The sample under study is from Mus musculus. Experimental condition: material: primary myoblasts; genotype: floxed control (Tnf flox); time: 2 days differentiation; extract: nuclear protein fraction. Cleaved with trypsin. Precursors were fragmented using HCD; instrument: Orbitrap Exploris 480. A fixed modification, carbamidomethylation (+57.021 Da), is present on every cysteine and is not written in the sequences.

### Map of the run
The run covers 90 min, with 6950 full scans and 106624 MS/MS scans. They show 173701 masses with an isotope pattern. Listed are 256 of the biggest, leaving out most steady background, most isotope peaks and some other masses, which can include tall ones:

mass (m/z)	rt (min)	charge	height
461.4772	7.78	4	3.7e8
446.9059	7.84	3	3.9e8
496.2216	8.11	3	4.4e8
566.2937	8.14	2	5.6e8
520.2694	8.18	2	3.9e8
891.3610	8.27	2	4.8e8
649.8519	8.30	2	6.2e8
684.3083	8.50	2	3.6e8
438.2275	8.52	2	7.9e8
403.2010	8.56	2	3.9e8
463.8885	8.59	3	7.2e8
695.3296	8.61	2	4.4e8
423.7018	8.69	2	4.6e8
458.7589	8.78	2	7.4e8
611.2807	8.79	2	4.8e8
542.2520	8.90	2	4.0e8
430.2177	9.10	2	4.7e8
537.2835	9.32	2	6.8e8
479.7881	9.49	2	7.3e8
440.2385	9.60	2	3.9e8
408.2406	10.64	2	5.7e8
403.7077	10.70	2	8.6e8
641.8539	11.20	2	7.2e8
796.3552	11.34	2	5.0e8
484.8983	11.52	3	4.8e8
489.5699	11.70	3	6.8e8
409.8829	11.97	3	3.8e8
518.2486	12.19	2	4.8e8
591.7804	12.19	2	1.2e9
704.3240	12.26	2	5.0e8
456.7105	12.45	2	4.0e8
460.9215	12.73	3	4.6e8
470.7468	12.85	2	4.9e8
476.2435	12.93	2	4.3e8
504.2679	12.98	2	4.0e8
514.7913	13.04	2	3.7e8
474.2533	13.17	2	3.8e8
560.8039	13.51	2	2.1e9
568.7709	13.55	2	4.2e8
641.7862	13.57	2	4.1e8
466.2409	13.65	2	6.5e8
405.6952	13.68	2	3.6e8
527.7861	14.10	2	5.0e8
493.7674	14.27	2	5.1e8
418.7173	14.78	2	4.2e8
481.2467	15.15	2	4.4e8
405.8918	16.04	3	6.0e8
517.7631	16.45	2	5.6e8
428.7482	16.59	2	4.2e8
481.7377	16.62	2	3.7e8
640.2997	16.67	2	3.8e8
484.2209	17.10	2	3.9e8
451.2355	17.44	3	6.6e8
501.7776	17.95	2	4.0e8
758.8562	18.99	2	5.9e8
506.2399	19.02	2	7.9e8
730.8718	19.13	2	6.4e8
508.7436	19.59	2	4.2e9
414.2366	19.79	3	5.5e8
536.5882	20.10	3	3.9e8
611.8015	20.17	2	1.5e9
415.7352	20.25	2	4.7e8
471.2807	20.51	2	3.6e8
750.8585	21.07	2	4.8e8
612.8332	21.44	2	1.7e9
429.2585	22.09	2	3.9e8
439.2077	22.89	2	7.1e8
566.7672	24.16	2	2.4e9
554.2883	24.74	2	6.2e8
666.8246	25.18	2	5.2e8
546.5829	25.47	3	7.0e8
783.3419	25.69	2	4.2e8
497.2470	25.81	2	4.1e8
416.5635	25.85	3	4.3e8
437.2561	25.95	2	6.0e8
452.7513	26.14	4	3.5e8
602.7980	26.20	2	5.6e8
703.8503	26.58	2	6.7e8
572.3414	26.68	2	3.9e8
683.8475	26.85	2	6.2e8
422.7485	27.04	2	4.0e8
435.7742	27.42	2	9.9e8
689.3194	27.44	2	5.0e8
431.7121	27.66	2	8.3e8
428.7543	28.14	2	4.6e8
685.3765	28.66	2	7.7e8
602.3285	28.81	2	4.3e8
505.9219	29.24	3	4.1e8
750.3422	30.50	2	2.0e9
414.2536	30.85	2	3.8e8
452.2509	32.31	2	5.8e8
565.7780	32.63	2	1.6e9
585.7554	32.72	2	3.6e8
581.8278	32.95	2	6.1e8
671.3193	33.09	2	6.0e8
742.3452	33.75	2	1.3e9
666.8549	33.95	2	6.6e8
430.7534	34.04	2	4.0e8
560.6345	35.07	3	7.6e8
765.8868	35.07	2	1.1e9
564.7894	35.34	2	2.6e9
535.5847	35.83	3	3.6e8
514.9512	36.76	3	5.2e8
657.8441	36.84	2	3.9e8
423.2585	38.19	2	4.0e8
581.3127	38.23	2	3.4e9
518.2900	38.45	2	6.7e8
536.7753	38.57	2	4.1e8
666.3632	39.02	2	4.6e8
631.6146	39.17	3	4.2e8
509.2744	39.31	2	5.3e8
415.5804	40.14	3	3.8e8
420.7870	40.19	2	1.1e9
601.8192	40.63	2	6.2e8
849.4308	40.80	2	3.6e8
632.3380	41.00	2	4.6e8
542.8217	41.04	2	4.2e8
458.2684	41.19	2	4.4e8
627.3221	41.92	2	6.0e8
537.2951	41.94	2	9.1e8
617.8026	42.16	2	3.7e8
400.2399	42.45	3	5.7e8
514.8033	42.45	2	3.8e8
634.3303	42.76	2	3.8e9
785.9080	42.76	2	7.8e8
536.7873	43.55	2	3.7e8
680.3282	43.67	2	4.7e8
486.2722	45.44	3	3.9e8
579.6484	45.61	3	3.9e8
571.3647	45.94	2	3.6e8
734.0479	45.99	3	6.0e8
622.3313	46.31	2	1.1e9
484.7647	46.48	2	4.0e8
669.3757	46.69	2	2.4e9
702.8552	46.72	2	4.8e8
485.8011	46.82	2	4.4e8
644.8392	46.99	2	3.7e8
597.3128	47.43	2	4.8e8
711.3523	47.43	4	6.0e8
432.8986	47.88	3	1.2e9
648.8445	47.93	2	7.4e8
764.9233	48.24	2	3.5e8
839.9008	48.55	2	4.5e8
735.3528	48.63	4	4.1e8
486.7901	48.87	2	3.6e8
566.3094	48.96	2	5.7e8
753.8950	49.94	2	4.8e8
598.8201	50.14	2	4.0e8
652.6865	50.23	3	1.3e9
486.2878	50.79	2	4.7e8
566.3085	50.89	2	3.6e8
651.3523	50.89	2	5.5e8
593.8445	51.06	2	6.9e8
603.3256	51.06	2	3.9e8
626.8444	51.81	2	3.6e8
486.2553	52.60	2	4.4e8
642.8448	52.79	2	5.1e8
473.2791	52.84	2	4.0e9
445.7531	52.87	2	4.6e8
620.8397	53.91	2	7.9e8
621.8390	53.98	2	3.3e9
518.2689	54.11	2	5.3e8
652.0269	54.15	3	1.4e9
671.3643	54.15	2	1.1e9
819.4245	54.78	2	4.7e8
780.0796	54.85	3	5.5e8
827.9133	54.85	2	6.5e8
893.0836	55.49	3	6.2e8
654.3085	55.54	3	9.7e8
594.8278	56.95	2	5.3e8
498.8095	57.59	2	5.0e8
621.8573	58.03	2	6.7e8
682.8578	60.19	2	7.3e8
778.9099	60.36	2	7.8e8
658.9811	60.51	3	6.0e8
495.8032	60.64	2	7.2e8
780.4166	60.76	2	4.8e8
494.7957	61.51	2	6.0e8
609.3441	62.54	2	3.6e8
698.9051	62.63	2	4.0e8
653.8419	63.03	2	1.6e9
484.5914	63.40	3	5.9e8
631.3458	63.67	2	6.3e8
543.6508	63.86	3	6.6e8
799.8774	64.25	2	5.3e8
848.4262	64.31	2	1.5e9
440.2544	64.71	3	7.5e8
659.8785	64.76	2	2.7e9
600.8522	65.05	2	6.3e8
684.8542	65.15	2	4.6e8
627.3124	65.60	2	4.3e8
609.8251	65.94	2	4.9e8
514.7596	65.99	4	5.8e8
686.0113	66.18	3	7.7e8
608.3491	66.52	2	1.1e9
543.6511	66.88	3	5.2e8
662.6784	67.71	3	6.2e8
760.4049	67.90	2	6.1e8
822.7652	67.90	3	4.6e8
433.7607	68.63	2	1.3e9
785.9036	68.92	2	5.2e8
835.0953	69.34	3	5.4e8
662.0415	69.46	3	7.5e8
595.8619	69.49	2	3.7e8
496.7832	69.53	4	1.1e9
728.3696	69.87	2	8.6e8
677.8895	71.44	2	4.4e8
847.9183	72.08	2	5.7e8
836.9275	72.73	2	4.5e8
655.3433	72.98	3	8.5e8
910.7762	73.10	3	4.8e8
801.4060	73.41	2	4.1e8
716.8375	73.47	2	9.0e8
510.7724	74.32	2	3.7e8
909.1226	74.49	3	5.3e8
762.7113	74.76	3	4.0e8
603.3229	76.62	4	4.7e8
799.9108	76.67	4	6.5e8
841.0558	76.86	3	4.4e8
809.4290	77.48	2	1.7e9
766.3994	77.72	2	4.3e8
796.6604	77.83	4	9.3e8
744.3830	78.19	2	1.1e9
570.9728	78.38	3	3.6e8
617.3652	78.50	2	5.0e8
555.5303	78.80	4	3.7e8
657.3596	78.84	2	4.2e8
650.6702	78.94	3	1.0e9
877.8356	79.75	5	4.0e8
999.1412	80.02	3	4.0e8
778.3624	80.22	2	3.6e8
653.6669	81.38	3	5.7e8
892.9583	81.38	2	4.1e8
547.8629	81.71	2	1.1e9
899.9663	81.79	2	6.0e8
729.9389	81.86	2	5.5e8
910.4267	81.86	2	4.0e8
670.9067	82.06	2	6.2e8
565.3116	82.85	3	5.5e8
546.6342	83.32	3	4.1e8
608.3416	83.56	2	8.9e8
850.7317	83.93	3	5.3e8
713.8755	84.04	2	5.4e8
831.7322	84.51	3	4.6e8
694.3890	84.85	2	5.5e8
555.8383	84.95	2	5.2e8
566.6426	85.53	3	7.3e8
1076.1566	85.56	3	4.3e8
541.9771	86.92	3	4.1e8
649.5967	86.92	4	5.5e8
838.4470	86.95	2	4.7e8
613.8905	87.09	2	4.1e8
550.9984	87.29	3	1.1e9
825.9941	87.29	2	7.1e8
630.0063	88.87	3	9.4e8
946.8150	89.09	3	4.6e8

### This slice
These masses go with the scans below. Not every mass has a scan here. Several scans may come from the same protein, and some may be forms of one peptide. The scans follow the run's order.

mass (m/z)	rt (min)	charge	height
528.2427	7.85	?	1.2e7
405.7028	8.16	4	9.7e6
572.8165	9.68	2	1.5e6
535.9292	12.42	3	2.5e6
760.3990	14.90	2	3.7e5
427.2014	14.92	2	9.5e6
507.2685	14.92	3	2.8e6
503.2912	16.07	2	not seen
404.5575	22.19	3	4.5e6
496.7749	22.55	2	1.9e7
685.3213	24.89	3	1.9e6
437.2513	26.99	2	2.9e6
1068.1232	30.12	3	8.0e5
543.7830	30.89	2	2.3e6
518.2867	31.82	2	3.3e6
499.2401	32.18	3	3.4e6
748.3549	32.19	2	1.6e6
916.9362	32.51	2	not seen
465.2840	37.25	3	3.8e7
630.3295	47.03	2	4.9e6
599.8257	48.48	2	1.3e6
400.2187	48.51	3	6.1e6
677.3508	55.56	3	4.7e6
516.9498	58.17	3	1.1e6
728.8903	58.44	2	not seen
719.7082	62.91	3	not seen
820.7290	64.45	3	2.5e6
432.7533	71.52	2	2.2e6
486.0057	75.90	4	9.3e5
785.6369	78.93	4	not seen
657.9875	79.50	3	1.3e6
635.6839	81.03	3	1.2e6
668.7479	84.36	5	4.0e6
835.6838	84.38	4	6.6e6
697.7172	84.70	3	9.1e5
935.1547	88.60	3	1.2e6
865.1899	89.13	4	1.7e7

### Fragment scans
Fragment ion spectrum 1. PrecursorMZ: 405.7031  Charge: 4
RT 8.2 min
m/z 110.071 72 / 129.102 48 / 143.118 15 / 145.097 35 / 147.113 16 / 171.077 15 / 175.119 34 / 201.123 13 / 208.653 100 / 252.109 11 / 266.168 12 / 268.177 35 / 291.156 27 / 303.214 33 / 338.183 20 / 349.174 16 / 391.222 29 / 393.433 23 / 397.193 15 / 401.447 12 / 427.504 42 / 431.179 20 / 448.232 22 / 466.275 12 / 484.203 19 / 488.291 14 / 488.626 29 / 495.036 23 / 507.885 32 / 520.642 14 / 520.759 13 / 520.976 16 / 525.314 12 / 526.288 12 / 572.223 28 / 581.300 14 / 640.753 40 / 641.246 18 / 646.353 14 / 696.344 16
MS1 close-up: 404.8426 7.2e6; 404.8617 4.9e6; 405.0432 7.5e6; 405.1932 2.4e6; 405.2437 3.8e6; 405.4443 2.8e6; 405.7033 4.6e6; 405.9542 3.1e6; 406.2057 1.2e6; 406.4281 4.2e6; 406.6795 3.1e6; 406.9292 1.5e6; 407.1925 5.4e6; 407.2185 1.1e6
Ion assignments:
y3^2: 208.65
imm. H: 110.07
y1: 175.12
y2: 303.21
b7^2: 431.18
y5: 646.35
parent-17^4: 401.45
y4^2: 266.17
b2: 252.11
Proposed peptide: NHTHQQDIDDLKR, near certain

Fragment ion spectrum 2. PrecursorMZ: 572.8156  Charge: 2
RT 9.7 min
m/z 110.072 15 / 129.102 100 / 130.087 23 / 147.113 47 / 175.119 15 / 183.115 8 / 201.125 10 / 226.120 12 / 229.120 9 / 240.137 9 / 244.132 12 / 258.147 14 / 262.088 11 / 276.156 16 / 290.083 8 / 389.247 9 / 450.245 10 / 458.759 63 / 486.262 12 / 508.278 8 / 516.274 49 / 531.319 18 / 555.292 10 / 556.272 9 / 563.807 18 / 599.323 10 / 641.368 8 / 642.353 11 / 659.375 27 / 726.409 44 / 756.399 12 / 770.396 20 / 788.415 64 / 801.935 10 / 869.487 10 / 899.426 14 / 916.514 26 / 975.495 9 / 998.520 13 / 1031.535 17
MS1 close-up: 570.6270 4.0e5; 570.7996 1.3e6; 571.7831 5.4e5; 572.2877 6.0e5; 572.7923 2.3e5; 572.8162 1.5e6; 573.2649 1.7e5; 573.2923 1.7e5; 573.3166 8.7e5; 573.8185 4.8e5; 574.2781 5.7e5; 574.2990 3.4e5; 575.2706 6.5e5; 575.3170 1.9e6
Ion assignments:
y1-18: 129.10
y7: 788.42
y8^2: 458.76
y9^2: 516.27
y1: 147.11
y6: 659.38
y8: 916.51
y1-17: 130.09
y7-18: 770.40
parent-18^2: 563.81
y5: 531.32
y9: 1031.54
y2: 276.16
y2-18: 258.15
b9: 998.52
int DK: 244.13
b4: 486.26
b7: 756.40
y6-17: 642.35
a2: 201.13
b8: 869.49
y8-17^2: 450.25
b2: 229.12
y3: 389.25
y6-18: 641.37
Proposed peptide: LDKEQAALEK, near certain

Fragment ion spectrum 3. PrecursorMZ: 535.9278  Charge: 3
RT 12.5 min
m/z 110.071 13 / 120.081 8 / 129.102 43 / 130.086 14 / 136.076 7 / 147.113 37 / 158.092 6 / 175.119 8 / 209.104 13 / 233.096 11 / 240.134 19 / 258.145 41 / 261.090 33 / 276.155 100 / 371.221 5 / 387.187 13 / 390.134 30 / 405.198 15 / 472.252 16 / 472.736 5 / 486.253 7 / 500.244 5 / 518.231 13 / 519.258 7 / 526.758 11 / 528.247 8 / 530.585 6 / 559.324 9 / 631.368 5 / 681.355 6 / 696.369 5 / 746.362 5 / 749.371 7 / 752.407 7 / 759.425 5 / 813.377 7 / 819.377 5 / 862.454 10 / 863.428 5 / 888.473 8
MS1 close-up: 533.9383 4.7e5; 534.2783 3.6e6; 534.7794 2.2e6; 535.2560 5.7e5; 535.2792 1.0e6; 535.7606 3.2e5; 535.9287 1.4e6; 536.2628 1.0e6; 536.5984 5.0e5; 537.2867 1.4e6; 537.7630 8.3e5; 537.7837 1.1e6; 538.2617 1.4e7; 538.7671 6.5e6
Ion assignments:
y1-18: 129.10
b2: 258.15
y1: 147.11
b2-18: 240.13
y1-17: 130.09
imm. H: 110.07
imm. F: 120.08
b6: 746.36
Proposed peptide: KEITCNNFDHTVK, very likely

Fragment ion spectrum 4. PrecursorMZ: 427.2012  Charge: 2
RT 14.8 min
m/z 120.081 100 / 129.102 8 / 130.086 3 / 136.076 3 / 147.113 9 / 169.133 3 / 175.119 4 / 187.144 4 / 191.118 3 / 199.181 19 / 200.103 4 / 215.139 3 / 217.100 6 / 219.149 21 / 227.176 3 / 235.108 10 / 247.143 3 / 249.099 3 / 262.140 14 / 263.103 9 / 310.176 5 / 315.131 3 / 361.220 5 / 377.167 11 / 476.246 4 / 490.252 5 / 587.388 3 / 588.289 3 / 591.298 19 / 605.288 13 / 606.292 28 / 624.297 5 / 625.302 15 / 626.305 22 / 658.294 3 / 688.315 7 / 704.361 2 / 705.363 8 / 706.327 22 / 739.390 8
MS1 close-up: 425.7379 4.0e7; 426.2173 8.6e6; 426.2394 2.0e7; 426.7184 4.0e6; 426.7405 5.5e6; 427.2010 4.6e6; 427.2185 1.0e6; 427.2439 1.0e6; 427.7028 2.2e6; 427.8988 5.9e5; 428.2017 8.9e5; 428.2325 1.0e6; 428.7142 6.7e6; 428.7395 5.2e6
Ion assignments:
imm. F: 120.08
y6: 706.33
y5: 591.30
y2: 262.14
y3: 377.17
a2: 235.11
b2: 263.10
y1: 147.11
y1-18: 129.10
y6-18: 688.32
y4: 490.25
int TI-28: 187.14
y1-17: 130.09
int TI: 215.14
Proposed peptide: FDTIDDK, near certain
Probably mixed in: FVEDVSR (2+, m/z 426.22): y1 175.12, b2 247.14, y3 361.22, y4 476.25, y5 605.29, y6 704.36

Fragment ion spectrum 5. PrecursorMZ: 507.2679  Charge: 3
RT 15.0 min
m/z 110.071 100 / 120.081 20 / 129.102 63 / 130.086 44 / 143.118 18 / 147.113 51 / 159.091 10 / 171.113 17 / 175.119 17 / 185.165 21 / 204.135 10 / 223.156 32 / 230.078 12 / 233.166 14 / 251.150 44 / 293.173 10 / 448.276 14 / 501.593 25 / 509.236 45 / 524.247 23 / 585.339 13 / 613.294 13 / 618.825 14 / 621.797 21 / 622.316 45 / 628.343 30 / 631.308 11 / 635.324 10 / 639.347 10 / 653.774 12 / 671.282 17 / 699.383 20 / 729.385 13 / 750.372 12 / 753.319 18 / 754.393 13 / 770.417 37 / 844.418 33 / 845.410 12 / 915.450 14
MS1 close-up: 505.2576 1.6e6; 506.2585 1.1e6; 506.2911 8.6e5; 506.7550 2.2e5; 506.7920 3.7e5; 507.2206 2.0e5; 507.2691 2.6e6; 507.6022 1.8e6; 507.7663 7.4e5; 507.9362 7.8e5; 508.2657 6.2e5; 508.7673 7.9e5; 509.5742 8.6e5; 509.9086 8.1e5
Ion assignments:
imm. H: 110.07
y1-18: 129.10
y1: 147.11
b4: 509.24
b5: 622.32
b2: 251.15
y1-17: 130.09
y7: 770.42
a2: 223.16
parent-17^3: 501.59
b11-18^2: 621.80
y6: 699.38
y4: 448.28
y5: 585.34
b6: 750.37
y5^2: 293.17
y11^2: 635.32
Proposed peptide: HLEELQANHTSLK, near certain

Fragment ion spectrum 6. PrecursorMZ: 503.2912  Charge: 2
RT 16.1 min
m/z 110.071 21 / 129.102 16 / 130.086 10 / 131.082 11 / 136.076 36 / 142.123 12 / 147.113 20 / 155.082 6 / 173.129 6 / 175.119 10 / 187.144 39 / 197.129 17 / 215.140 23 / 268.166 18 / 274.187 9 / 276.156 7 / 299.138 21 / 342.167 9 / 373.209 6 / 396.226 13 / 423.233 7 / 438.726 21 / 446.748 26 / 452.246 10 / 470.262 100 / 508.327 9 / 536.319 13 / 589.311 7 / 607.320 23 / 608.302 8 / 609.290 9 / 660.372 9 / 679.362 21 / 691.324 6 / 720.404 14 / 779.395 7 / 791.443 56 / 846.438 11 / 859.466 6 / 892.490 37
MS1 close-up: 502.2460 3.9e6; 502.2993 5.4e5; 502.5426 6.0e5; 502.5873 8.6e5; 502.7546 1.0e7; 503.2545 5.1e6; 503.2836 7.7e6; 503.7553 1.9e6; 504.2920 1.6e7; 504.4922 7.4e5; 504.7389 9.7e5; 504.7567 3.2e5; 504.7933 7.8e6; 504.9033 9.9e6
Ion assignments:
y4: 470.26
y7: 791.44
a2: 187.14
y8: 892.49
y8^2: 446.75
b2: 215.14
y5: 607.32
imm. H: 110.07
y1: 147.11
b3-18: 268.17
b2-18: 197.13
y1-18: 129.10
y6: 720.40
y7^2: 396.23
b5: 536.32
y1-17: 130.09
a5: 508.33
y2: 276.16
int TALH: 423.23
y5-18: 589.31
b8: 859.47
y3: 373.21
Proposed peptide: LTALHPPEK, near certain

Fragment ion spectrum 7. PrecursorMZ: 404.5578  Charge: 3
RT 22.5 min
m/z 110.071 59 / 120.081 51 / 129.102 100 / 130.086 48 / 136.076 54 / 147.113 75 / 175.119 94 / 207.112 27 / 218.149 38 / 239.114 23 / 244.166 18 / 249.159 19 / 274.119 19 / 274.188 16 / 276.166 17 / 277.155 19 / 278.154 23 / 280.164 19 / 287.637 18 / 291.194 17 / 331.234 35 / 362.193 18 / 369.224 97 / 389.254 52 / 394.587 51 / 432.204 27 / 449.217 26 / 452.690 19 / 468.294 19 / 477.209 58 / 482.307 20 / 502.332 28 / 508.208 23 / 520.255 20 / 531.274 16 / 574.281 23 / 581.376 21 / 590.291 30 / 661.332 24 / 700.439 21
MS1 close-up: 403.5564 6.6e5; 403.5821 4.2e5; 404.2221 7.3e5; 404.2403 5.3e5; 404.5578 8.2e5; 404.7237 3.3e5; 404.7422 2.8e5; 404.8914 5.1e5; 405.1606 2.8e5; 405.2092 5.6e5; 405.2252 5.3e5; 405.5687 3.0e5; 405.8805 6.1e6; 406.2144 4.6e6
Ion assignments:
y1: 175.12
imm. H: 110.07
y3: 389.25
y4: 502.33
y6: 700.44
y2: 276.17
Proposed peptide: ITHCPTLLTR, near certain

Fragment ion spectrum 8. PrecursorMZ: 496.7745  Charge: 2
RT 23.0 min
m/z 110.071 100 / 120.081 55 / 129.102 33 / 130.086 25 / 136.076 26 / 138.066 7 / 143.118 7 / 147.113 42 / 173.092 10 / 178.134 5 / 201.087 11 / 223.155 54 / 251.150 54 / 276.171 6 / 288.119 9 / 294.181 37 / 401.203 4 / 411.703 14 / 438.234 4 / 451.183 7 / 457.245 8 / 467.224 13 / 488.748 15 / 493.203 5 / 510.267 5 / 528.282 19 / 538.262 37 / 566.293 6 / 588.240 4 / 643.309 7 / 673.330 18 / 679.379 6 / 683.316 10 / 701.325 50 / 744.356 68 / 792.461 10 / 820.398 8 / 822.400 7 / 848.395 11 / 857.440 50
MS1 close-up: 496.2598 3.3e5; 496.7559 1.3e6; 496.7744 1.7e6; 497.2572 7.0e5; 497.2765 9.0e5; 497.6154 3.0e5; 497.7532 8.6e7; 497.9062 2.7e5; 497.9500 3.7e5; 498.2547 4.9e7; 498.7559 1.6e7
Ion assignments:
y1: 147.11
y1-18: 129.10
imm. Y: 136.08
y1-17: 130.09
b2: 201.09
a2: 173.09
y6: 792.46
y5: 679.38
y4: 566.29
y3: 438.23
Proposed peptide: AELIQYQK, near certain
Probably mixed in: HLTDAYFK (2+, m/z 497.75): b2 251.15, y2 294.18, y3 457.25, b4 467.22, y4 528.28, b5 538.26, y5 643.31, b6 701.33, y6 744.36, b7 848.40, y7 857.44

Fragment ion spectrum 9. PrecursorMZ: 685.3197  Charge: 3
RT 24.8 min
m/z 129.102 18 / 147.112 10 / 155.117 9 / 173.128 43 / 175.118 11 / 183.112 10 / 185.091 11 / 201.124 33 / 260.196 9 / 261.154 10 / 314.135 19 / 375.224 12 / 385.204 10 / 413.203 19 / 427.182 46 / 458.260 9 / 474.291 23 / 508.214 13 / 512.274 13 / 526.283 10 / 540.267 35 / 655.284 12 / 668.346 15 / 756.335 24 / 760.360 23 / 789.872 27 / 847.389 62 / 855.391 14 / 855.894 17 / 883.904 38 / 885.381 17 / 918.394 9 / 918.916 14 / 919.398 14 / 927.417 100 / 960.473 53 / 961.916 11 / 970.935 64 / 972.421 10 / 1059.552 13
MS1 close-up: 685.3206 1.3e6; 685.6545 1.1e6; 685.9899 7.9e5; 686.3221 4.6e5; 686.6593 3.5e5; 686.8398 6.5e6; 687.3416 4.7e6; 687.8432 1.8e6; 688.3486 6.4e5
Ion assignments:
y17^2: 927.42
y18^2: 970.94
a2: 173.13
y16^2: 883.90
b2: 201.12
y14^2: 789.87
y6: 756.34
y1-18: 129.10
y15^2 13C: 855.89
y7: 885.38
y15^2: 855.39
y17-17^2: 918.92
y4: 508.21
y5: 655.28
y18-18^2: 961.92
y1: 147.11
y2: 261.15
b2-18: 183.11
Proposed peptide: LSSGMSRPPANAETFSCNK, near certain

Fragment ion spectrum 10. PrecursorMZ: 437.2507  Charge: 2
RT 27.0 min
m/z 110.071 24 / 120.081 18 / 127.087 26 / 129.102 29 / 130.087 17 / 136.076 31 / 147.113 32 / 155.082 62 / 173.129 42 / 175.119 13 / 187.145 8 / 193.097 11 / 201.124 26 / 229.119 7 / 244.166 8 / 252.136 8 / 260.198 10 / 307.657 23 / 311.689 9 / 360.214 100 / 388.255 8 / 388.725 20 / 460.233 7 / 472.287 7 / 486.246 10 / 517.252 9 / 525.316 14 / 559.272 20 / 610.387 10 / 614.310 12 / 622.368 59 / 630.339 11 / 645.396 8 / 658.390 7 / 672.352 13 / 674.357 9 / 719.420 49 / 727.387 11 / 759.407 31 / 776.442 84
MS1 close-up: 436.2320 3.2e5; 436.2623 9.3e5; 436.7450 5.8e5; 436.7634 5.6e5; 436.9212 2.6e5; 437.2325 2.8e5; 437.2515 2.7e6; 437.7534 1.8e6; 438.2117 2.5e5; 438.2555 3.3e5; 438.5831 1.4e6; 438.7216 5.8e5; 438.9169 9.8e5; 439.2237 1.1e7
Ion assignments:
y6^2: 360.21
y7: 776.44
b2: 155.08
y5: 622.37
y6: 719.42
y1: 147.11
y1-18: 129.10
a2: 127.09
imm. H: 110.07
b6^2: 307.66
y7^2: 388.73
y1-17: 130.09
y4: 525.32
b6: 614.31
b7: 727.39
b5: 486.25
y2: 260.20
y5^2: 311.69
y3: 388.26
b3: 252.14
int PPHQ: 460.23
Proposed peptide: PGPPHQLK, near certain

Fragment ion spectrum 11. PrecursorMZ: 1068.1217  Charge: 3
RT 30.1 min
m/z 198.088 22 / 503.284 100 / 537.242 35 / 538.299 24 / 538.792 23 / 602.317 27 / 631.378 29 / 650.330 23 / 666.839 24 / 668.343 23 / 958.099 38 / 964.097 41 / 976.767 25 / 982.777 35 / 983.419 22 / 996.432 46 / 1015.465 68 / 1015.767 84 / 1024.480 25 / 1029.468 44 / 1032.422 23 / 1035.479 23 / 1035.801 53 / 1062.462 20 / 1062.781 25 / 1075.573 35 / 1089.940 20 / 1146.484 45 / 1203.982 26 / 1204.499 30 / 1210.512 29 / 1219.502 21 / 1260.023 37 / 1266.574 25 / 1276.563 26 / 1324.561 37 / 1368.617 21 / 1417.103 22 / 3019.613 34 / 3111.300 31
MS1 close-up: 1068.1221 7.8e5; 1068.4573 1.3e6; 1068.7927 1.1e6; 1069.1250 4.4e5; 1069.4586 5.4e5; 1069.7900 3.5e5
Ion assignments:
y5: 503.28
y28^3: 996.43
y21^2: 1146.48
y24^2: 1324.56
y10: 1075.57
b7-18: 537.24
y6: 631.38
y12^2: 602.32
y22^2: 1203.98
y10^2: 538.30
y13^2: 666.84
y19^2: 1032.42
b8-18: 650.33
b8: 668.34
parent-98^3: 1035.48
y19-98^2: 983.42
b3-18: 198.09
y26^2: 1417.10
y20^2: 1089.94
parent-17^3: 1062.46
Proposed peptide: GTGPGGQLQDLDCS[+79.9663]SSDDEGATQNTKPSATK, long shot; or GTGPGGQLQDLDCSSS[+79.9663]DDEGATQNTKPSATK, long shot; or GTGPGGQLQDLDCSS[+79.9663]SDDEGATQNTKPSATK, long shot

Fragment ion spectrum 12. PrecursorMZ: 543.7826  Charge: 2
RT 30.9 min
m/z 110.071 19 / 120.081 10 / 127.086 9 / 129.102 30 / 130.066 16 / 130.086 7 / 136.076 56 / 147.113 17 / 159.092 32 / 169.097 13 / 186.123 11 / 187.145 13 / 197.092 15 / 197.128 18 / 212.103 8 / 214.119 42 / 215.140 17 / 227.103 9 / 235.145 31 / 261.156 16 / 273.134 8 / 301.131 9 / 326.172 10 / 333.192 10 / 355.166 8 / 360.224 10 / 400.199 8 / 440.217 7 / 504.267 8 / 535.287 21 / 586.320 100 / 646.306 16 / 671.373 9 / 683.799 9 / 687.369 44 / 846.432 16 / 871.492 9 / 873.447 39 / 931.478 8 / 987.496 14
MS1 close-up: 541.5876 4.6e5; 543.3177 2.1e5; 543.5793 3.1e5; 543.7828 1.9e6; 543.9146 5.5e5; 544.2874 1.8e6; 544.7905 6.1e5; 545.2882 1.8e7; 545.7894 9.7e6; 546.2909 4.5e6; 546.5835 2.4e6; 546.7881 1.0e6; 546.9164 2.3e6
Ion assignments:
y5: 586.32
y6: 687.37
b2: 214.12
y7: 873.45
imm. W: 159.09
y1-18: 129.10
y1: 147.11
y2: 261.16
b2-17: 197.09
y8: 987.50
a2: 186.12
y3: 360.22
int PEV: 326.17
int NW: 301.13
int PE: 227.10
int NW-28: 273.13
b3: 400.20
int PEVN: 440.22
y1-17: 130.09
Proposed peptide: VNWTPEVNK, near certain

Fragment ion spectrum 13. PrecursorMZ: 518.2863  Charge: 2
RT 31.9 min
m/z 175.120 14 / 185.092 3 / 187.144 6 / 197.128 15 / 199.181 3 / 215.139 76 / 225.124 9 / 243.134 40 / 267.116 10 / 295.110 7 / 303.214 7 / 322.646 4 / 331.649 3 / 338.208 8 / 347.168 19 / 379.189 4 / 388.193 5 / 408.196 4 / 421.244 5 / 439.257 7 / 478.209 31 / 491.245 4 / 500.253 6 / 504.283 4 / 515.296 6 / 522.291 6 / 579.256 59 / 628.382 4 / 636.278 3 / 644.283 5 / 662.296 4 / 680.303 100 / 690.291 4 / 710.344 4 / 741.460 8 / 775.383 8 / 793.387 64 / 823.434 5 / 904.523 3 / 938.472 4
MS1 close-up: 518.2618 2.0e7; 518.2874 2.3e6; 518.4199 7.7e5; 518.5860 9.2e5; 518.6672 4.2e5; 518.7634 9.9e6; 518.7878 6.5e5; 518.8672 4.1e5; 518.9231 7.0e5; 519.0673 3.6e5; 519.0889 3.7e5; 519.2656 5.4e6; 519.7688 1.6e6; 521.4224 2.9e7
Ion assignments:
y1: 175.12
a2: 267.12
y6: 741.46
y2: 303.21
b2: 295.11
y4: 515.30
y5: 628.38
b3: 408.20
y7: 904.52
Proposed peptide: MYLLPDKR, very likely
Probably mixed in: ELLTTMGDR (2+, m/z 518.26): b2 243.13, y3 347.17, y4 478.21, y5 579.26, y6 680.30, y7 793.39

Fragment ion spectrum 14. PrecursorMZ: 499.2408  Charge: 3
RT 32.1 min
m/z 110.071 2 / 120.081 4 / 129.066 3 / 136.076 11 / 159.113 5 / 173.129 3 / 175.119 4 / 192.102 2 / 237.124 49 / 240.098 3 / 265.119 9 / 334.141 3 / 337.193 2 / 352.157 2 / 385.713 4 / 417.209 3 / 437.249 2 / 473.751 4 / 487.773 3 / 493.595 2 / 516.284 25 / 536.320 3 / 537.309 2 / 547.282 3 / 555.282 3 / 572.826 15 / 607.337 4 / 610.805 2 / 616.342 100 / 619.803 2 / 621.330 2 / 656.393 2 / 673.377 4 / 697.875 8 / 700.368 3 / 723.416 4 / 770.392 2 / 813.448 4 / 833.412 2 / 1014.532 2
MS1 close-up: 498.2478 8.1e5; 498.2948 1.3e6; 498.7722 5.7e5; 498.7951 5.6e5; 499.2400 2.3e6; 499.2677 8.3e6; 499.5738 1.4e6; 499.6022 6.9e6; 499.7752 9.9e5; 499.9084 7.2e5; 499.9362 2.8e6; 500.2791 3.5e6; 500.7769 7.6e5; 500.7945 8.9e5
Ion assignments:
imm. Y: 136.08
y1: 175.12
y7^2: 473.75
y5: 673.38
b2-18: 240.10
y6^2: 417.21
y4: 536.32
y8^2: 555.28
y6: 833.41
y9-18^2: 610.81
y5^2: 337.19
y9^2: 619.80
y3: 437.25
imm. H: 110.07
Proposed peptide: EQEYLCHVYVR, near certain

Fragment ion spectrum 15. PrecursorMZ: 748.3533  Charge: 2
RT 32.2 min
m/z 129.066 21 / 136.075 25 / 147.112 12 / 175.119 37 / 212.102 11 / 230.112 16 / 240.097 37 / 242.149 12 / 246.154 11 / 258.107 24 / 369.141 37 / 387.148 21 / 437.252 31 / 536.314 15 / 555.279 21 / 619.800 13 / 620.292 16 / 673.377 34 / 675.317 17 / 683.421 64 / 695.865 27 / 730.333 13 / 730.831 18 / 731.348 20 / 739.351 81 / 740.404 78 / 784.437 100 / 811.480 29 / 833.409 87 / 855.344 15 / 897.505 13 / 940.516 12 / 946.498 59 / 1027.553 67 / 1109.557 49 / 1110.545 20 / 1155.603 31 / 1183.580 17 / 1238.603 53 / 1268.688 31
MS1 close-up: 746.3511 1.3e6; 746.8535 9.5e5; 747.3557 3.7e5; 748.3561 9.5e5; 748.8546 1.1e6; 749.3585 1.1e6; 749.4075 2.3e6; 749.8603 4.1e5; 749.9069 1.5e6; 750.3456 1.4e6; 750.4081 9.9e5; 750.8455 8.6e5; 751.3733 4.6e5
The same neutral mass as scan 14, at another charge and at about the same time. Recurring here: scan 14's y1, y3, y4, y5, y6, y8^2 and y9^2.
Ion assignments:
y6: 833.41
parent-18^2: 739.35
y7: 946.50
y9: 1238.60
y8: 1109.56
y1: 175.12
b3-18: 369.14
b2-18: 240.10
y5: 673.38
y3: 437.25
imm. Y: 136.08
b2: 258.11
b3: 387.15
y8^2: 555.28
y10-17^2: 675.32
a2: 230.11
y4: 536.31
y9^2: 619.80
Proposed peptide: EQEYLCHVYVR, near certain

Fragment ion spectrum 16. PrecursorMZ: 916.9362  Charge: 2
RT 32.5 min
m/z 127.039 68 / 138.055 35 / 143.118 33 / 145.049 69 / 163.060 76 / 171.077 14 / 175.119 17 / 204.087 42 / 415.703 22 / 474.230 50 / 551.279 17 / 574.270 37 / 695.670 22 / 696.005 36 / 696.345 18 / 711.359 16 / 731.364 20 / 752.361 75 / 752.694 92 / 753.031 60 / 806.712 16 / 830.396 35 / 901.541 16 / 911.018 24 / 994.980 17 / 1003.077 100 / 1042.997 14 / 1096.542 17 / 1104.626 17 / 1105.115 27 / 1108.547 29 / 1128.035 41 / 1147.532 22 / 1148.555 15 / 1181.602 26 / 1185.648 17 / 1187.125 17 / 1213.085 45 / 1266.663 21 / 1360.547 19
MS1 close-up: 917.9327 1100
Ion assignments: no ion series assigned
Proposed peptide: no confident match

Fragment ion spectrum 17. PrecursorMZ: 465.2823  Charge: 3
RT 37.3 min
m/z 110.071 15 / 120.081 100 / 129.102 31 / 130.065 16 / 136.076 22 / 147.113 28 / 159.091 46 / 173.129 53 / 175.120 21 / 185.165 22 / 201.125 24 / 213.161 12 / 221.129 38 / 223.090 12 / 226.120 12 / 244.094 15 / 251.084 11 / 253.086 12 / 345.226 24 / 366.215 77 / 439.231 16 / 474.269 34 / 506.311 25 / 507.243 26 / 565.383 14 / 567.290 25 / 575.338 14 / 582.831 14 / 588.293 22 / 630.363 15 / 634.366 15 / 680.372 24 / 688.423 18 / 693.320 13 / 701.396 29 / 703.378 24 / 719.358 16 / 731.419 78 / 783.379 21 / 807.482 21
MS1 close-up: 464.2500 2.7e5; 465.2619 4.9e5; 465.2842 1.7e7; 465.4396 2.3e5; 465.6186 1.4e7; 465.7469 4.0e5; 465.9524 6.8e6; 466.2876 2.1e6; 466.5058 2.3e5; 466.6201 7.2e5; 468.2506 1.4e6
Ion assignments:
y4: 474.27
y6: 701.40
y3: 345.23
a2: 185.17
b7: 807.48
y1: 175.12
y10-17^2: 582.83
b5: 565.38
b2: 213.16
Proposed peptide: LVRPVQNLELGR, near certain

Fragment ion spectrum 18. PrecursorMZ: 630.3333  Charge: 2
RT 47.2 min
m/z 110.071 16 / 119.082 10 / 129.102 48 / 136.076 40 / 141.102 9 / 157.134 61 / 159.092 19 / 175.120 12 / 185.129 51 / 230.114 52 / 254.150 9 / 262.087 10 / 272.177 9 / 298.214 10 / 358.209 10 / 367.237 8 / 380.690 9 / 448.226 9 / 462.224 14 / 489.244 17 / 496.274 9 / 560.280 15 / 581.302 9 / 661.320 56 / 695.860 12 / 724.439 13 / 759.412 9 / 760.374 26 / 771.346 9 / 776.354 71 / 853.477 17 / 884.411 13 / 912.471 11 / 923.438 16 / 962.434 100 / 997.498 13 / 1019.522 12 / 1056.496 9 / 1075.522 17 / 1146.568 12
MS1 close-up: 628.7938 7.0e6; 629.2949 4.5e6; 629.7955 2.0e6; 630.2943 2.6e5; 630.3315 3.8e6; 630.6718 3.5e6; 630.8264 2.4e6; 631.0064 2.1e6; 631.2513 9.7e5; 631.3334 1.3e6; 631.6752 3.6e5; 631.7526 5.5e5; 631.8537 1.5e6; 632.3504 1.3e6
Ion assignments:
imm. Y: 136.08
y9: 1146.57
y1: 175.12
y6: 759.41
y2: 272.18
Proposed peptide: LCNLYNLPPR, likely; or IALNDTTEINR, long shot
Probably mixed in: LAIWDTAGQER (2+, m/z 630.33): b2 185.13, b3 298.21, y4 489.24, y5 560.28, y7 776.35, y8 962.43, y9 1075.52

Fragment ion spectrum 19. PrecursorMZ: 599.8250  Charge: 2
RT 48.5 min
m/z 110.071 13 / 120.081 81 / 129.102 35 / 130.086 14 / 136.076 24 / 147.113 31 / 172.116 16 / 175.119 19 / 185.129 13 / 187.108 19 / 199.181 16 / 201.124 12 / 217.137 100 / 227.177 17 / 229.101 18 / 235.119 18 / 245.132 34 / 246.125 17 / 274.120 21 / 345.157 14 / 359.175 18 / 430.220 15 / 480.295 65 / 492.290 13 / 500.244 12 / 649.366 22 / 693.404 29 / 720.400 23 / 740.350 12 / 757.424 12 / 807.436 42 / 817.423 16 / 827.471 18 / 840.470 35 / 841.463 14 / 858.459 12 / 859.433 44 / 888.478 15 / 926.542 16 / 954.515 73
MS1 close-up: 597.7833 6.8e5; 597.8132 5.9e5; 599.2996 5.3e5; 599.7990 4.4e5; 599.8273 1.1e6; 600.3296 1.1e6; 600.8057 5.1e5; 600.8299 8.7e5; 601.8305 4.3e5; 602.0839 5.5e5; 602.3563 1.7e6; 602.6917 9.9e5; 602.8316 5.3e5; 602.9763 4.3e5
Ion assignments:
a2: 217.14
imm. F: 120.08
y8: 954.52
y4: 480.30
y7: 840.47
y1-18: 129.10
b2: 245.13
y1: 147.11
y6: 693.40
int PH: 235.12
b3: 359.18
y1-17: 130.09
imm. H: 110.07
Proposed peptide: MLNFNVPHVK, near certain

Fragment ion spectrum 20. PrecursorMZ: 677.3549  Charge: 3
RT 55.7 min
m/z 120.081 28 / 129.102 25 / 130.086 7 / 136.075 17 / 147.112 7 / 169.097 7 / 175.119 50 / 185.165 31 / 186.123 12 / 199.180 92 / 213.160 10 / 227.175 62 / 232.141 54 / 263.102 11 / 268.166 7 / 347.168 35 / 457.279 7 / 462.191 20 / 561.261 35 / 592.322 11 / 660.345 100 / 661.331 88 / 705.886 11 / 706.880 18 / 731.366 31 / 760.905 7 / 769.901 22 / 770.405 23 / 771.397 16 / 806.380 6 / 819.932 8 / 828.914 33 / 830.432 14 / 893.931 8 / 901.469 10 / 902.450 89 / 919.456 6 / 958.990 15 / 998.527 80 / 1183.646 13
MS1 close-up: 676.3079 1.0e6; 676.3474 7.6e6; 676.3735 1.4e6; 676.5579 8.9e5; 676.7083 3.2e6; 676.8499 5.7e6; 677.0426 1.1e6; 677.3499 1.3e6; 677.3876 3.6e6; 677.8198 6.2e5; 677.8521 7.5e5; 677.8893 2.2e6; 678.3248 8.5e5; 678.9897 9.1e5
Ion assignments:
a2: 199.18
y17^2: 902.45
y10: 998.53
b2: 227.18
y2: 232.14
y1: 175.12
y5: 561.26
y3: 347.17
y16^2: 828.91
y7: 731.37
imm. F: 120.08
y4: 462.19
y14^2: 706.88
y15^2: 771.40
y18^2: 958.99
y8: 830.43
y12: 1183.65
int GK: 186.12
y12^2: 592.32
int FD: 263.10
y9: 901.47
y17-17^2: 893.93
int PA: 169.10
int PAV: 268.17
Proposed peptide: LLFDETQGKPAVAVVDN[+0.9840]GR, near certain

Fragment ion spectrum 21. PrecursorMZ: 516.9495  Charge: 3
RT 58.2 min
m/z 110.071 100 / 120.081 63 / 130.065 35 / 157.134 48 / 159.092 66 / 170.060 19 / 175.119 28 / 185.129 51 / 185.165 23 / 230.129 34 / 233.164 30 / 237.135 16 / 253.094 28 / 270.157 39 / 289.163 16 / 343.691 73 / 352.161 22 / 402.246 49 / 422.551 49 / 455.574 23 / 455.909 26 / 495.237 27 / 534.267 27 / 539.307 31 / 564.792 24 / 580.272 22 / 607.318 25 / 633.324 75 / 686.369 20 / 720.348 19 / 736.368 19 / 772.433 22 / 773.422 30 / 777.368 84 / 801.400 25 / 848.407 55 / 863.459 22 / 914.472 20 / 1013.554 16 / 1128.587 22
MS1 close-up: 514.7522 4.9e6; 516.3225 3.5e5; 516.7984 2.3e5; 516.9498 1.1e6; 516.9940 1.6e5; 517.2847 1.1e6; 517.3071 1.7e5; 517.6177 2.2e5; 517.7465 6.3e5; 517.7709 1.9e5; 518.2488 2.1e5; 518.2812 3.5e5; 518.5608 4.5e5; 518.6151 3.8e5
Ion assignments:
imm. H: 110.07
y10^2: 633.32
y5^2: 343.69
imm. F: 120.08
b2: 185.13
y3: 402.25
y10^3: 422.55
a2: 157.13
y4^2: 270.16
y4: 539.31
y1: 175.12
int HD: 253.09
y11^3 13C: 455.91
y6: 801.40
y9^2: 564.79
y11^3: 455.57
y9: 1128.59
b8: 863.46
int VHD: 352.16
y5: 686.37
y8: 1013.55
int VH: 237.14
y2: 289.16
Proposed peptide: ALVHDVLDFHLNR, near certain

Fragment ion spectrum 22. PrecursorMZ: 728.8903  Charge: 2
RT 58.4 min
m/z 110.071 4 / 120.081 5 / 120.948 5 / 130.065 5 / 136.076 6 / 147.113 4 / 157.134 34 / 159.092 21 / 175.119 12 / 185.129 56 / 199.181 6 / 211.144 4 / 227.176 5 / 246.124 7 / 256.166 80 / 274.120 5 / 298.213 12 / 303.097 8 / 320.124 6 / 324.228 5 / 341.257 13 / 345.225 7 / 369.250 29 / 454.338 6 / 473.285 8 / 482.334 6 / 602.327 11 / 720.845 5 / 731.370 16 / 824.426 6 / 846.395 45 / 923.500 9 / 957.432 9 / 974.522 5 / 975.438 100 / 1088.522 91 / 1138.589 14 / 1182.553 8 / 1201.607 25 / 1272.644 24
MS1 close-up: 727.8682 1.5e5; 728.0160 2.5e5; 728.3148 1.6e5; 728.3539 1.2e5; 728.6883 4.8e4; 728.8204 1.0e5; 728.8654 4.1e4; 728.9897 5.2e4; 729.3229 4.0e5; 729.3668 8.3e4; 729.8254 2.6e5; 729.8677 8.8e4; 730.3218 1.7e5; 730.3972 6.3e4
Ion assignments:
y8: 975.44
y9: 1088.52
b3: 256.17
b2: 185.13
y7: 846.40
a2: 157.13
b4: 369.25
y10: 1201.61
y11: 1272.64
y6: 731.37
a4: 341.26
y1: 175.12
int LAL: 298.21
y5: 602.33
y8-18: 957.43
y4: 473.29
y3: 345.23
int LL-28: 199.18
b5: 482.33
a5: 454.34
int LL: 227.18
Proposed peptide: ALALLEDEEQAVR, near certain

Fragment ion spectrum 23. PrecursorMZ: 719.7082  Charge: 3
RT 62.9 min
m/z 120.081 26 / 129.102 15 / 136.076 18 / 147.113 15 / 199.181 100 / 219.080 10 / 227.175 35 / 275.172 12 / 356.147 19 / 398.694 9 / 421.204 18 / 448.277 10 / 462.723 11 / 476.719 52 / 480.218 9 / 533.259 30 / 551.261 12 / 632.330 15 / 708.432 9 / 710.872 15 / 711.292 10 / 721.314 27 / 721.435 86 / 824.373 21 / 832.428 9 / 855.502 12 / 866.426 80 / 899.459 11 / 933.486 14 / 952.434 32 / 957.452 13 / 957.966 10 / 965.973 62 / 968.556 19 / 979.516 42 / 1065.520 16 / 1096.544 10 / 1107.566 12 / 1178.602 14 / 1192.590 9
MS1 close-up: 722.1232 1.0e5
Ion assignments:
a2: 199.18
y7: 866.43
y17^2: 965.97
y8: 979.52
b2: 227.18
y4: 533.26
imm. F: 120.08
b13-18^2: 710.87
y5: 632.33
y1-18: 129.10
y1: 147.11
b11: 1178.60
y17-17^2: 957.45
y2: 275.17
int PSSHAA: 551.26
y9: 1107.57
int PSSHA: 480.22
Proposed peptide: LLPSSHAACLQIFSVEEQK, very likely

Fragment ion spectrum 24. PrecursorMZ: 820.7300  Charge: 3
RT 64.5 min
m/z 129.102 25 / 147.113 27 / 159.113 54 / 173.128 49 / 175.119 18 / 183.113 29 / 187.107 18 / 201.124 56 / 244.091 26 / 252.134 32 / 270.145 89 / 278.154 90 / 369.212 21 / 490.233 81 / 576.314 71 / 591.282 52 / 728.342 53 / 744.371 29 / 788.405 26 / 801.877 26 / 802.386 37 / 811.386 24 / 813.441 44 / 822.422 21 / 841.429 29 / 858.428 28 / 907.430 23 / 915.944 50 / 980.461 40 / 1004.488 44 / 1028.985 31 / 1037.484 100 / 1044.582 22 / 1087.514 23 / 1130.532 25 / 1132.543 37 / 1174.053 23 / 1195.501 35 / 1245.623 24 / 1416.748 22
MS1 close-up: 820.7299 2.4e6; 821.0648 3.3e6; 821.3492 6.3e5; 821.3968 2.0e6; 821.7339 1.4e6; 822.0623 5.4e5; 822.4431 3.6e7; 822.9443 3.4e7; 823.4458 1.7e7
Ion assignments:
y17^2: 1037.48
y2: 278.15
b3-18: 270.15
y4: 490.23
b2: 201.12
int SV-28: 159.11
y6: 728.34
y5: 591.28
y15^2: 915.94
a2: 173.13
y8: 1004.49
y16^2: 980.46
y9: 1132.54
y13^2 13C: 802.39
b2-18: 183.11
y12^2: 744.37
y7: 841.43
b8: 858.43
y1: 147.11
y13^2: 801.88
int NE: 244.09
y1-18: 129.10
y19^2: 1130.53
y10: 1245.62
y15-17^2: 907.43
y20^2: 1174.05
b4-18: 369.21
int SV: 187.11
Proposed peptide: LSSVNEDLDNQLQYLHTPDMK, near certain

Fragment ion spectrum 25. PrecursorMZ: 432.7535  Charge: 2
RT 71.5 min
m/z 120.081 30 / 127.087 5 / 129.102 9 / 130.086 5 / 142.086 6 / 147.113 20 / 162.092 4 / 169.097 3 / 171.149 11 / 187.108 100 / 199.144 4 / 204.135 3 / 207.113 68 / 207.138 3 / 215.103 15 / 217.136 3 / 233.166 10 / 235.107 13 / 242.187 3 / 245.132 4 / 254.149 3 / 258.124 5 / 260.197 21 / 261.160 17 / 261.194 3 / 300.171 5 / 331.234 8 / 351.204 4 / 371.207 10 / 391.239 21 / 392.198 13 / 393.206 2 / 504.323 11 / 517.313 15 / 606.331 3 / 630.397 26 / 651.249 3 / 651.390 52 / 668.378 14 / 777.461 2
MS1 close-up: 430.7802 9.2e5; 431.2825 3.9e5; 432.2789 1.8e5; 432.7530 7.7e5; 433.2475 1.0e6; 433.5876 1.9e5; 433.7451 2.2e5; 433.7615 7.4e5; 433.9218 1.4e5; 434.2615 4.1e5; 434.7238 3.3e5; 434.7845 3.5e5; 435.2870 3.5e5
Ion assignments:
a2: 207.11
imm. F: 120.08
y5: 630.40
y2: 260.20
y1: 147.11
y4: 517.31
b2: 235.11
int LWA: 371.21
y1-18: 129.10
y3: 331.23
y1-17: 130.09
y2-18: 242.19
y6: 777.46
Proposed peptide: SFLWALK, near certain

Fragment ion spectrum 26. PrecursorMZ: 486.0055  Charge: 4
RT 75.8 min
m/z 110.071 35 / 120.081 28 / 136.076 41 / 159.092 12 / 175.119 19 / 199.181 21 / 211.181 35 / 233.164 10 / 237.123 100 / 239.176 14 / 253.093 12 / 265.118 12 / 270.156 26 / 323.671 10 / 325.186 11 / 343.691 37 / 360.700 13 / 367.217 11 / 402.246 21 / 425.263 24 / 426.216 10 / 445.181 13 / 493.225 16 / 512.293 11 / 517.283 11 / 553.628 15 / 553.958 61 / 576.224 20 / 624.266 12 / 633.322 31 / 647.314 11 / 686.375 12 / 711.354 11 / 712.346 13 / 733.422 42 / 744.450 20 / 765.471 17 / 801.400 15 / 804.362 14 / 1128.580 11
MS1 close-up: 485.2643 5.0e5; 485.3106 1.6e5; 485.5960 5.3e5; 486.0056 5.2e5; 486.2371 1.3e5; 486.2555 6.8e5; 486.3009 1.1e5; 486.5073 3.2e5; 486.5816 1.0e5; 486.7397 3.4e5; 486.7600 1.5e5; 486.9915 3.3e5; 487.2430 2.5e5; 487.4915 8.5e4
Compared with scan 21, the neutral mass is about 392.17 Da heavier. Recurring here: that scan's y1, y3, y4^2, y5, y5^2, y6, y9 and y10^2.
Ion assignments:
a2: 237.12
imm. Y: 136.08
y5^2: 343.69
imm. H: 110.07
y10^2: 633.32
imm. F: 120.08
y4^2: 270.16
y3: 402.25
y1: 175.12
y6: 801.40
int HD: 253.09
b2: 265.12
y5: 686.38
y9: 1128.58
Proposed peptide: TYQALVHDVLDFHLNR, near certain

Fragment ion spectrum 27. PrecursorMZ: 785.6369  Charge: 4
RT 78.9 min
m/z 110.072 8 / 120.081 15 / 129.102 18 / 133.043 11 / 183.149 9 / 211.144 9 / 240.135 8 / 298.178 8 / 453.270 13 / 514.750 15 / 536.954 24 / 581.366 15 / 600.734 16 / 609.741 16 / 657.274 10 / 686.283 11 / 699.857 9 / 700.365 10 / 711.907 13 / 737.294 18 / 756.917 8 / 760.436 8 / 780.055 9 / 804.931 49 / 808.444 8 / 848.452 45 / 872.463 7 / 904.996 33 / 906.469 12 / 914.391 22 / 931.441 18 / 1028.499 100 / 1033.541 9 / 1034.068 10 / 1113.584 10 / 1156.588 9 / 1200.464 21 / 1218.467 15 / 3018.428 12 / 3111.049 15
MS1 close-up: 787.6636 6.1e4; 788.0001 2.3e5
Ion assignments:
y9: 1028.50
y14^2: 804.93
y15^2: 848.45
y16^2: 905.00
y14^3: 536.95
b8: 914.39
b11-18: 1200.46
y8: 931.44
b11-18^2: 600.73
b11^2: 609.74
int PLLEK: 581.37
b11: 1218.47
y9^2: 514.75
int PLLE: 453.27
imm. C(cam): 133.04
b6: 686.28
b12-18^2: 657.27
y20^2: 1113.58
y12^2 13C: 700.37
int PL: 211.14
int PL-28: 183.15
y19^2: 1033.54
y10: 1156.59
y12^2: 699.86
int LSP: 298.18
imm. H: 110.07
b3-18: 240.14
Proposed peptide: SVAHMCVECGSLLSPLLEKPPPSWSAMR, very likely

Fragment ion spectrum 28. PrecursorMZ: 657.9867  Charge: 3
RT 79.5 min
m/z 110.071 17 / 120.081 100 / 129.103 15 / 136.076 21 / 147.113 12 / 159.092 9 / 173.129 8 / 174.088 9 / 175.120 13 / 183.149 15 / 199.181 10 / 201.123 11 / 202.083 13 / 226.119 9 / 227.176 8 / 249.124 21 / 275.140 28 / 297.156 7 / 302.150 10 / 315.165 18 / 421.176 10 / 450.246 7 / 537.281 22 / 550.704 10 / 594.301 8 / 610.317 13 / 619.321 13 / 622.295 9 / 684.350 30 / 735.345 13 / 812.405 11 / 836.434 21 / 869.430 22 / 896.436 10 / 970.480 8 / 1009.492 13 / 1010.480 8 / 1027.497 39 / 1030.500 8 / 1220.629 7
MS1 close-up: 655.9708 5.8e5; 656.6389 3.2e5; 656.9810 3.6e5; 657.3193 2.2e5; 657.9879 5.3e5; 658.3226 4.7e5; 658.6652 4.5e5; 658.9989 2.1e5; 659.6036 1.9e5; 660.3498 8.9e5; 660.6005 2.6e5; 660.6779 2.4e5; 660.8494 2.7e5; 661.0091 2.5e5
Ion assignments:
imm. F: 120.08
y9: 1027.50
y5: 684.35
y7: 869.43
y4: 537.28
int FT: 249.12
b3: 315.17
y1: 175.12
y11^2: 619.32
y9-18: 1009.49
b7: 735.35
y11-18^2: 610.32
b2: 202.08
int SL: 201.12
y6: 812.41
int FTGD: 421.18
a2: 174.09
int SL-28: 173.13
y9-17: 1010.48
y8: 970.48
b3-18: 297.16
y11-17: 1220.63
y3: 450.25
Proposed peptide: NSLFTGDPLGTGQFSFQR, very likely

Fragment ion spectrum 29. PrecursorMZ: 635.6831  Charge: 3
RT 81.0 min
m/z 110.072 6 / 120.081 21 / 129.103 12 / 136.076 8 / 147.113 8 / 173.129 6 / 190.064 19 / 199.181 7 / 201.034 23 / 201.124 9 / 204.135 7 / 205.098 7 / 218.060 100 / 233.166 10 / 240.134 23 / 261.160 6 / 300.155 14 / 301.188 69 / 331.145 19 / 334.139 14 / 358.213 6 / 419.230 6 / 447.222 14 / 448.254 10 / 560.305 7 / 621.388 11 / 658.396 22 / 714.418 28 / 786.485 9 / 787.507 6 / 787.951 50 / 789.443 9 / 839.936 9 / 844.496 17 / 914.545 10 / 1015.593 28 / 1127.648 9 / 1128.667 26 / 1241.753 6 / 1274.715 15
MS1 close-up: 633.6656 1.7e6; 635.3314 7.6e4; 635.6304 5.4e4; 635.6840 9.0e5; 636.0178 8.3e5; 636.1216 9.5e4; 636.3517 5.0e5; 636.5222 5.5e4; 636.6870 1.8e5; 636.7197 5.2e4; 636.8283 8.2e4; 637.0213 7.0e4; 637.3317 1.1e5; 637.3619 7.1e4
Ion assignments:
b2: 218.06
y3: 301.19
y14^2: 787.95
y13^2: 714.42
y9: 1015.59
y10: 1128.67
y6: 658.40
imm. F: 120.08
b3: 331.15
a2: 190.06
y15^2: 844.50
int FGE: 334.14
int IFGE: 447.22
int GEL: 300.16
y1-18: 129.10
y11^2: 621.39
y4: 448.25
y8: 914.55
int IF-28: 233.17
y7: 786.49
y1: 147.11
int FG: 205.10
y2: 204.14
int PLF: 358.21
y11: 1241.75
int IF: 261.16
Proposed peptide: GCIFGELLTQKPLFPGK, near certain

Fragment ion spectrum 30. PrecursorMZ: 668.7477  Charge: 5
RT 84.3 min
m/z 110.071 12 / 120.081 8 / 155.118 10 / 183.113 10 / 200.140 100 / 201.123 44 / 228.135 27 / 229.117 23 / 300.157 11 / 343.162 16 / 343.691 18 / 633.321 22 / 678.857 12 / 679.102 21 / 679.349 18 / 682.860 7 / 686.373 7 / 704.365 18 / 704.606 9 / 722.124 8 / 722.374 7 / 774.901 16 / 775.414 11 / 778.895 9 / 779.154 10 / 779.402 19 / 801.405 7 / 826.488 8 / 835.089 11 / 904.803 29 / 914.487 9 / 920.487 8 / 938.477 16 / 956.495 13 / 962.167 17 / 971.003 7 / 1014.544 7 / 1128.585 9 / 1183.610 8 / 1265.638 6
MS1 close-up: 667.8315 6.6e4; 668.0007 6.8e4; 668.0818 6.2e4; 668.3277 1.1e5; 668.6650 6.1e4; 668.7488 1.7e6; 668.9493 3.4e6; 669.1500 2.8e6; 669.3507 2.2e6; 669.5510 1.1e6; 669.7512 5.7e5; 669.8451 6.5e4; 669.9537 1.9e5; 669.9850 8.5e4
Compared with scan 26, the neutral mass is about 1398.71 Da heavier. Shared peaks include scan 26's y5, y5^2, y6, y9 and y10^2.
Ion assignments:
a2: 200.14
int ID-28: 201.12
y22^3: 904.80
b2: 228.14
int ID: 229.12
y10^2: 633.32
y5^2: 343.69
y24^3: 962.17
b3: 343.16
y23^3: 938.48
imm. H: 110.07
int DLA: 300.16
y7: 914.49
y9: 1128.59
y15^2: 920.49
imm. F: 120.08
y16^2: 971.00
y5: 686.37
y6: 801.41
y11^2: 682.86
y10: 1265.64
Proposed peptide: NIDLATPLHHTWTYQALVHDVLDFHLNR, very likely

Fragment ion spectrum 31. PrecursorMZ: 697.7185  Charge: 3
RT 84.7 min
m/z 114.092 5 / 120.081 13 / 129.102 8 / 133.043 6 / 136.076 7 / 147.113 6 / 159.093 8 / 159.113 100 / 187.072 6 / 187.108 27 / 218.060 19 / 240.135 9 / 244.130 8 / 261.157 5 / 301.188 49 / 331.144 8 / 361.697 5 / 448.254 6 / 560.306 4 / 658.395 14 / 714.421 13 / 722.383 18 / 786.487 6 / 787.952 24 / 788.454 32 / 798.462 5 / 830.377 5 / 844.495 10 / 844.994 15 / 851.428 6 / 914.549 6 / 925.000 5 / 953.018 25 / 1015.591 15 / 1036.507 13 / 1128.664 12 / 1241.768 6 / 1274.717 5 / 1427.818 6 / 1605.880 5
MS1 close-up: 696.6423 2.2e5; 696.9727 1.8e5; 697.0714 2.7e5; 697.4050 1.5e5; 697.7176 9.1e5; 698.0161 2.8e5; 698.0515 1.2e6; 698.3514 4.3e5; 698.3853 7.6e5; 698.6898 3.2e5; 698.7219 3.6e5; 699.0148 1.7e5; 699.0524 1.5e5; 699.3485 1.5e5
Relative to scan 29, the neutral mass is about 186.11 Da heavier. Recurring here: that scan's y7, y8, y9, y10, y11, y13^2, y14^2 and y15^2.
Ion assignments:
a2: 159.11
y3: 301.19
y14^2 13C: 788.45
b2: 187.11
y17^2: 953.02
y14^2: 787.95
int GC: 218.06
y15^2 13C: 844.99
y9: 1015.59
y6: 658.40
y13^2: 714.42
imm. F: 120.08
y10: 1128.66
y15^2: 844.50
y1-18: 129.10
int GCI: 331.14
b3: 244.13
y1: 147.11
y11: 1241.77
y13: 1427.82
imm. C(cam): 133.04
y4: 448.25
y8: 914.55
int GE: 187.07
y7: 786.49
Proposed peptide: SVGCIFGELLTQKPLFPGK, near certain

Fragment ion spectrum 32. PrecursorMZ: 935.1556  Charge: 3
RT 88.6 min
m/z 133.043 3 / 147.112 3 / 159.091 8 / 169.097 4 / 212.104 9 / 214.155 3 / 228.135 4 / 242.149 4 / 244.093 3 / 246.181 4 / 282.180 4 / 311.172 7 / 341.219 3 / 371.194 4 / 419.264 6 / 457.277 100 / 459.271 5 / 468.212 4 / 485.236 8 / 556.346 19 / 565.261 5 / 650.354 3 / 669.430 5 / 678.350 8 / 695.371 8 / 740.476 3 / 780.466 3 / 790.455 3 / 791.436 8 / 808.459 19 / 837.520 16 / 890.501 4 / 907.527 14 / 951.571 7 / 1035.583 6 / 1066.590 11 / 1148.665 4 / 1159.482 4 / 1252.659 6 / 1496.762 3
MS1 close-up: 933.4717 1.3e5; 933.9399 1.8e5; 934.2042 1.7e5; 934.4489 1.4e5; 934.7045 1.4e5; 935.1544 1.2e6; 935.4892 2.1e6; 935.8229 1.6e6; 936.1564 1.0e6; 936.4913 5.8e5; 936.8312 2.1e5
Ion assignments:
y4: 457.28
y5: 556.35
b7: 808.46
y8: 837.52
b8: 907.53
y10: 1066.59
int NP: 212.10
b6: 695.37
imm. W: 159.09
b4: 485.24
b7-17: 791.44
b6-17: 678.35
int VPN: 311.17
y9: 951.57
b9: 1035.58
y8^2: 419.26
y11: 1252.66
y6: 669.43
b5-17: 565.26
int VQ: 228.14
b8-17: 890.50
int PA: 169.10
b3: 371.19
y2: 246.18
int PAL: 282.18
b2: 242.15
b10: 1148.67
b4-17: 468.21
int EN: 244.09
a7: 780.47
a2: 214.16
b7-18: 790.46
y1: 147.11
int IVQ: 341.22
y7: 740.48
imm. C(cam): 133.04
Proposed peptide: QLENPLIVQLCDQWDNPALVPNVK, near certain

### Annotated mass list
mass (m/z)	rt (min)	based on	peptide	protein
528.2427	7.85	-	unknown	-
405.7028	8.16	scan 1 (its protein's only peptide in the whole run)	NHTHQQDIDDLKR	Max (rests on one peptide)
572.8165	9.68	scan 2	LDKEQAALEK	Ccdc93
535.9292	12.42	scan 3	KEITCNNFDHTVK	Smchd1
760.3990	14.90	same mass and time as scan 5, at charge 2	HLEELQANHTSLK	Ccdc93
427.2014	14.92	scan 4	FDTIDDK	Srpra
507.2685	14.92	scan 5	HLEELQANHTSLK	Ccdc93
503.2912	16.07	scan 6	LTALHPPEK	Srpra
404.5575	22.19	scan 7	ITHCPTLLTR	Smchd1
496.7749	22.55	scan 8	AELIQYQK	Ccdc93
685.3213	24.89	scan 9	LSSGMSRPPANAETFSCNK	Smchd1
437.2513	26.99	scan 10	PGPPHQLK	Smchd1
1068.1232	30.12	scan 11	GTGPGGQLQDLDCS[+79.9663]SSDDEGATQNTKPSATK (site uncertain)	Srpra
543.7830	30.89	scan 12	VNWTPEVNK	Smchd1
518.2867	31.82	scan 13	MYLLPDKR	Esyt2
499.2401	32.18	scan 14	EQEYLCHVYVR	Ykt6
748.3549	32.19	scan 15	EQEYLCHVYVR	Ykt6
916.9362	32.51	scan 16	unknown	-
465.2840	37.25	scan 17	LVRPVQNLELGR	Polr1b
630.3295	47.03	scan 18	LCNLYNLPPR (uncertain)	Polr1b, if the peptide is right
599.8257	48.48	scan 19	MLNFNVPHVK	Scfd1
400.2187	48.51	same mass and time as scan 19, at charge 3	MLNFNVPHVK	Scfd1
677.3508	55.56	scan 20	LLFDETQGKPAVAVVDN[+0.9840]GR	Smchd1
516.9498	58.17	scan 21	ALVHDVLDFHLNR	Scfd1
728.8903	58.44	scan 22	ALALLEDEEQAVR	Esyt2
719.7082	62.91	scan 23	LLPSSHAACLQIFSVEEQK	Smchd1
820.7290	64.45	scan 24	LSSVNEDLDNQLQYLHTPDMK	Smchd1
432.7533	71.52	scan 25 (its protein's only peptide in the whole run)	SFLWALK	UPF0711 protein C18orf21 homolog (Q5XFZ0) (rests on one peptide)
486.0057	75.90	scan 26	TYQALVHDVLDFHLNR	Scfd1
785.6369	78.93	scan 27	SVAHMCVECGSLLSPLLEKPPPSWSAMR	Polr1b
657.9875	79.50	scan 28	NSLFTGDPLGTGQFSFQR	Scfd1
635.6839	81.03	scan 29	GCIFGELLTQKPLFPGK	Cdk11b
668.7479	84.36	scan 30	NIDLATPLHHTWTYQALVHDVLDFHLNR	Scfd1
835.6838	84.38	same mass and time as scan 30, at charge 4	NIDLATPLHHTWTYQALVHDVLDFHLNR	Scfd1
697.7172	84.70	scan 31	SVGCIFGELLTQKPLFPGK	Cdk11b
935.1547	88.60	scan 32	QLENPLIVQLCDQWDNPALVPNVK	Smchd1
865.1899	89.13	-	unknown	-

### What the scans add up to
- Scans 2, 5 and 8: 3 peptides of Coiled-coil domain-containing protein 93 (Ccdc93, Q7TQK5). These scans cover residues 332-344, 364-373 and 490-497 of its 629 residues.
- Scans 3, 7, 9, 10, 12, 20, 23, 24 and 32: 9 peptides of Structural maintenance of chromosomes flexible hinge domain-containing protein 1 (Smchd1, Q6P5D8). These scans cover residues 80-92, 169-187, 924-931, 1031-1049, 1094-1102, 1277-1300, 1418-1436, 1854-1863 and 1920-1940 of its 2007 residues.
- Scans 4, 6 and 11: 3 peptides of Signal recognition particle receptor subunit alpha (Srpra, Q9DBG7). These scans cover residues 282-312, 470-478 and 588-594 of its 636 residues.
- Scans 13 and 22: 2 peptides of Extended synaptotagmin-2 (Esyt2, Q3TZZ7). These scans cover residues 87-99 and 751-758 of its 845 residues.
- Scans 17 and 27: 2 peptides of DNA-directed RNA polymerase I subunit RPA2 (Polr1b, P70700). These scans cover residues 619-630 and 1065-1092 of its 1135 residues. Scan 18 may belong here too.
- Scans 19, 21, 26, 28 and 30: 5 peptides of Sec1 family domain-containing protein 1 (Scfd1, Q8BRF7). These scans cover residues 23-32, 235-252 and 261-288 of its 639 residues.
- Scans 29 and 31: 2 peptides of Cyclin-dependent kinase 11B (Cdk11b, P24788). These scans cover residues 612-630 of its 784 residues.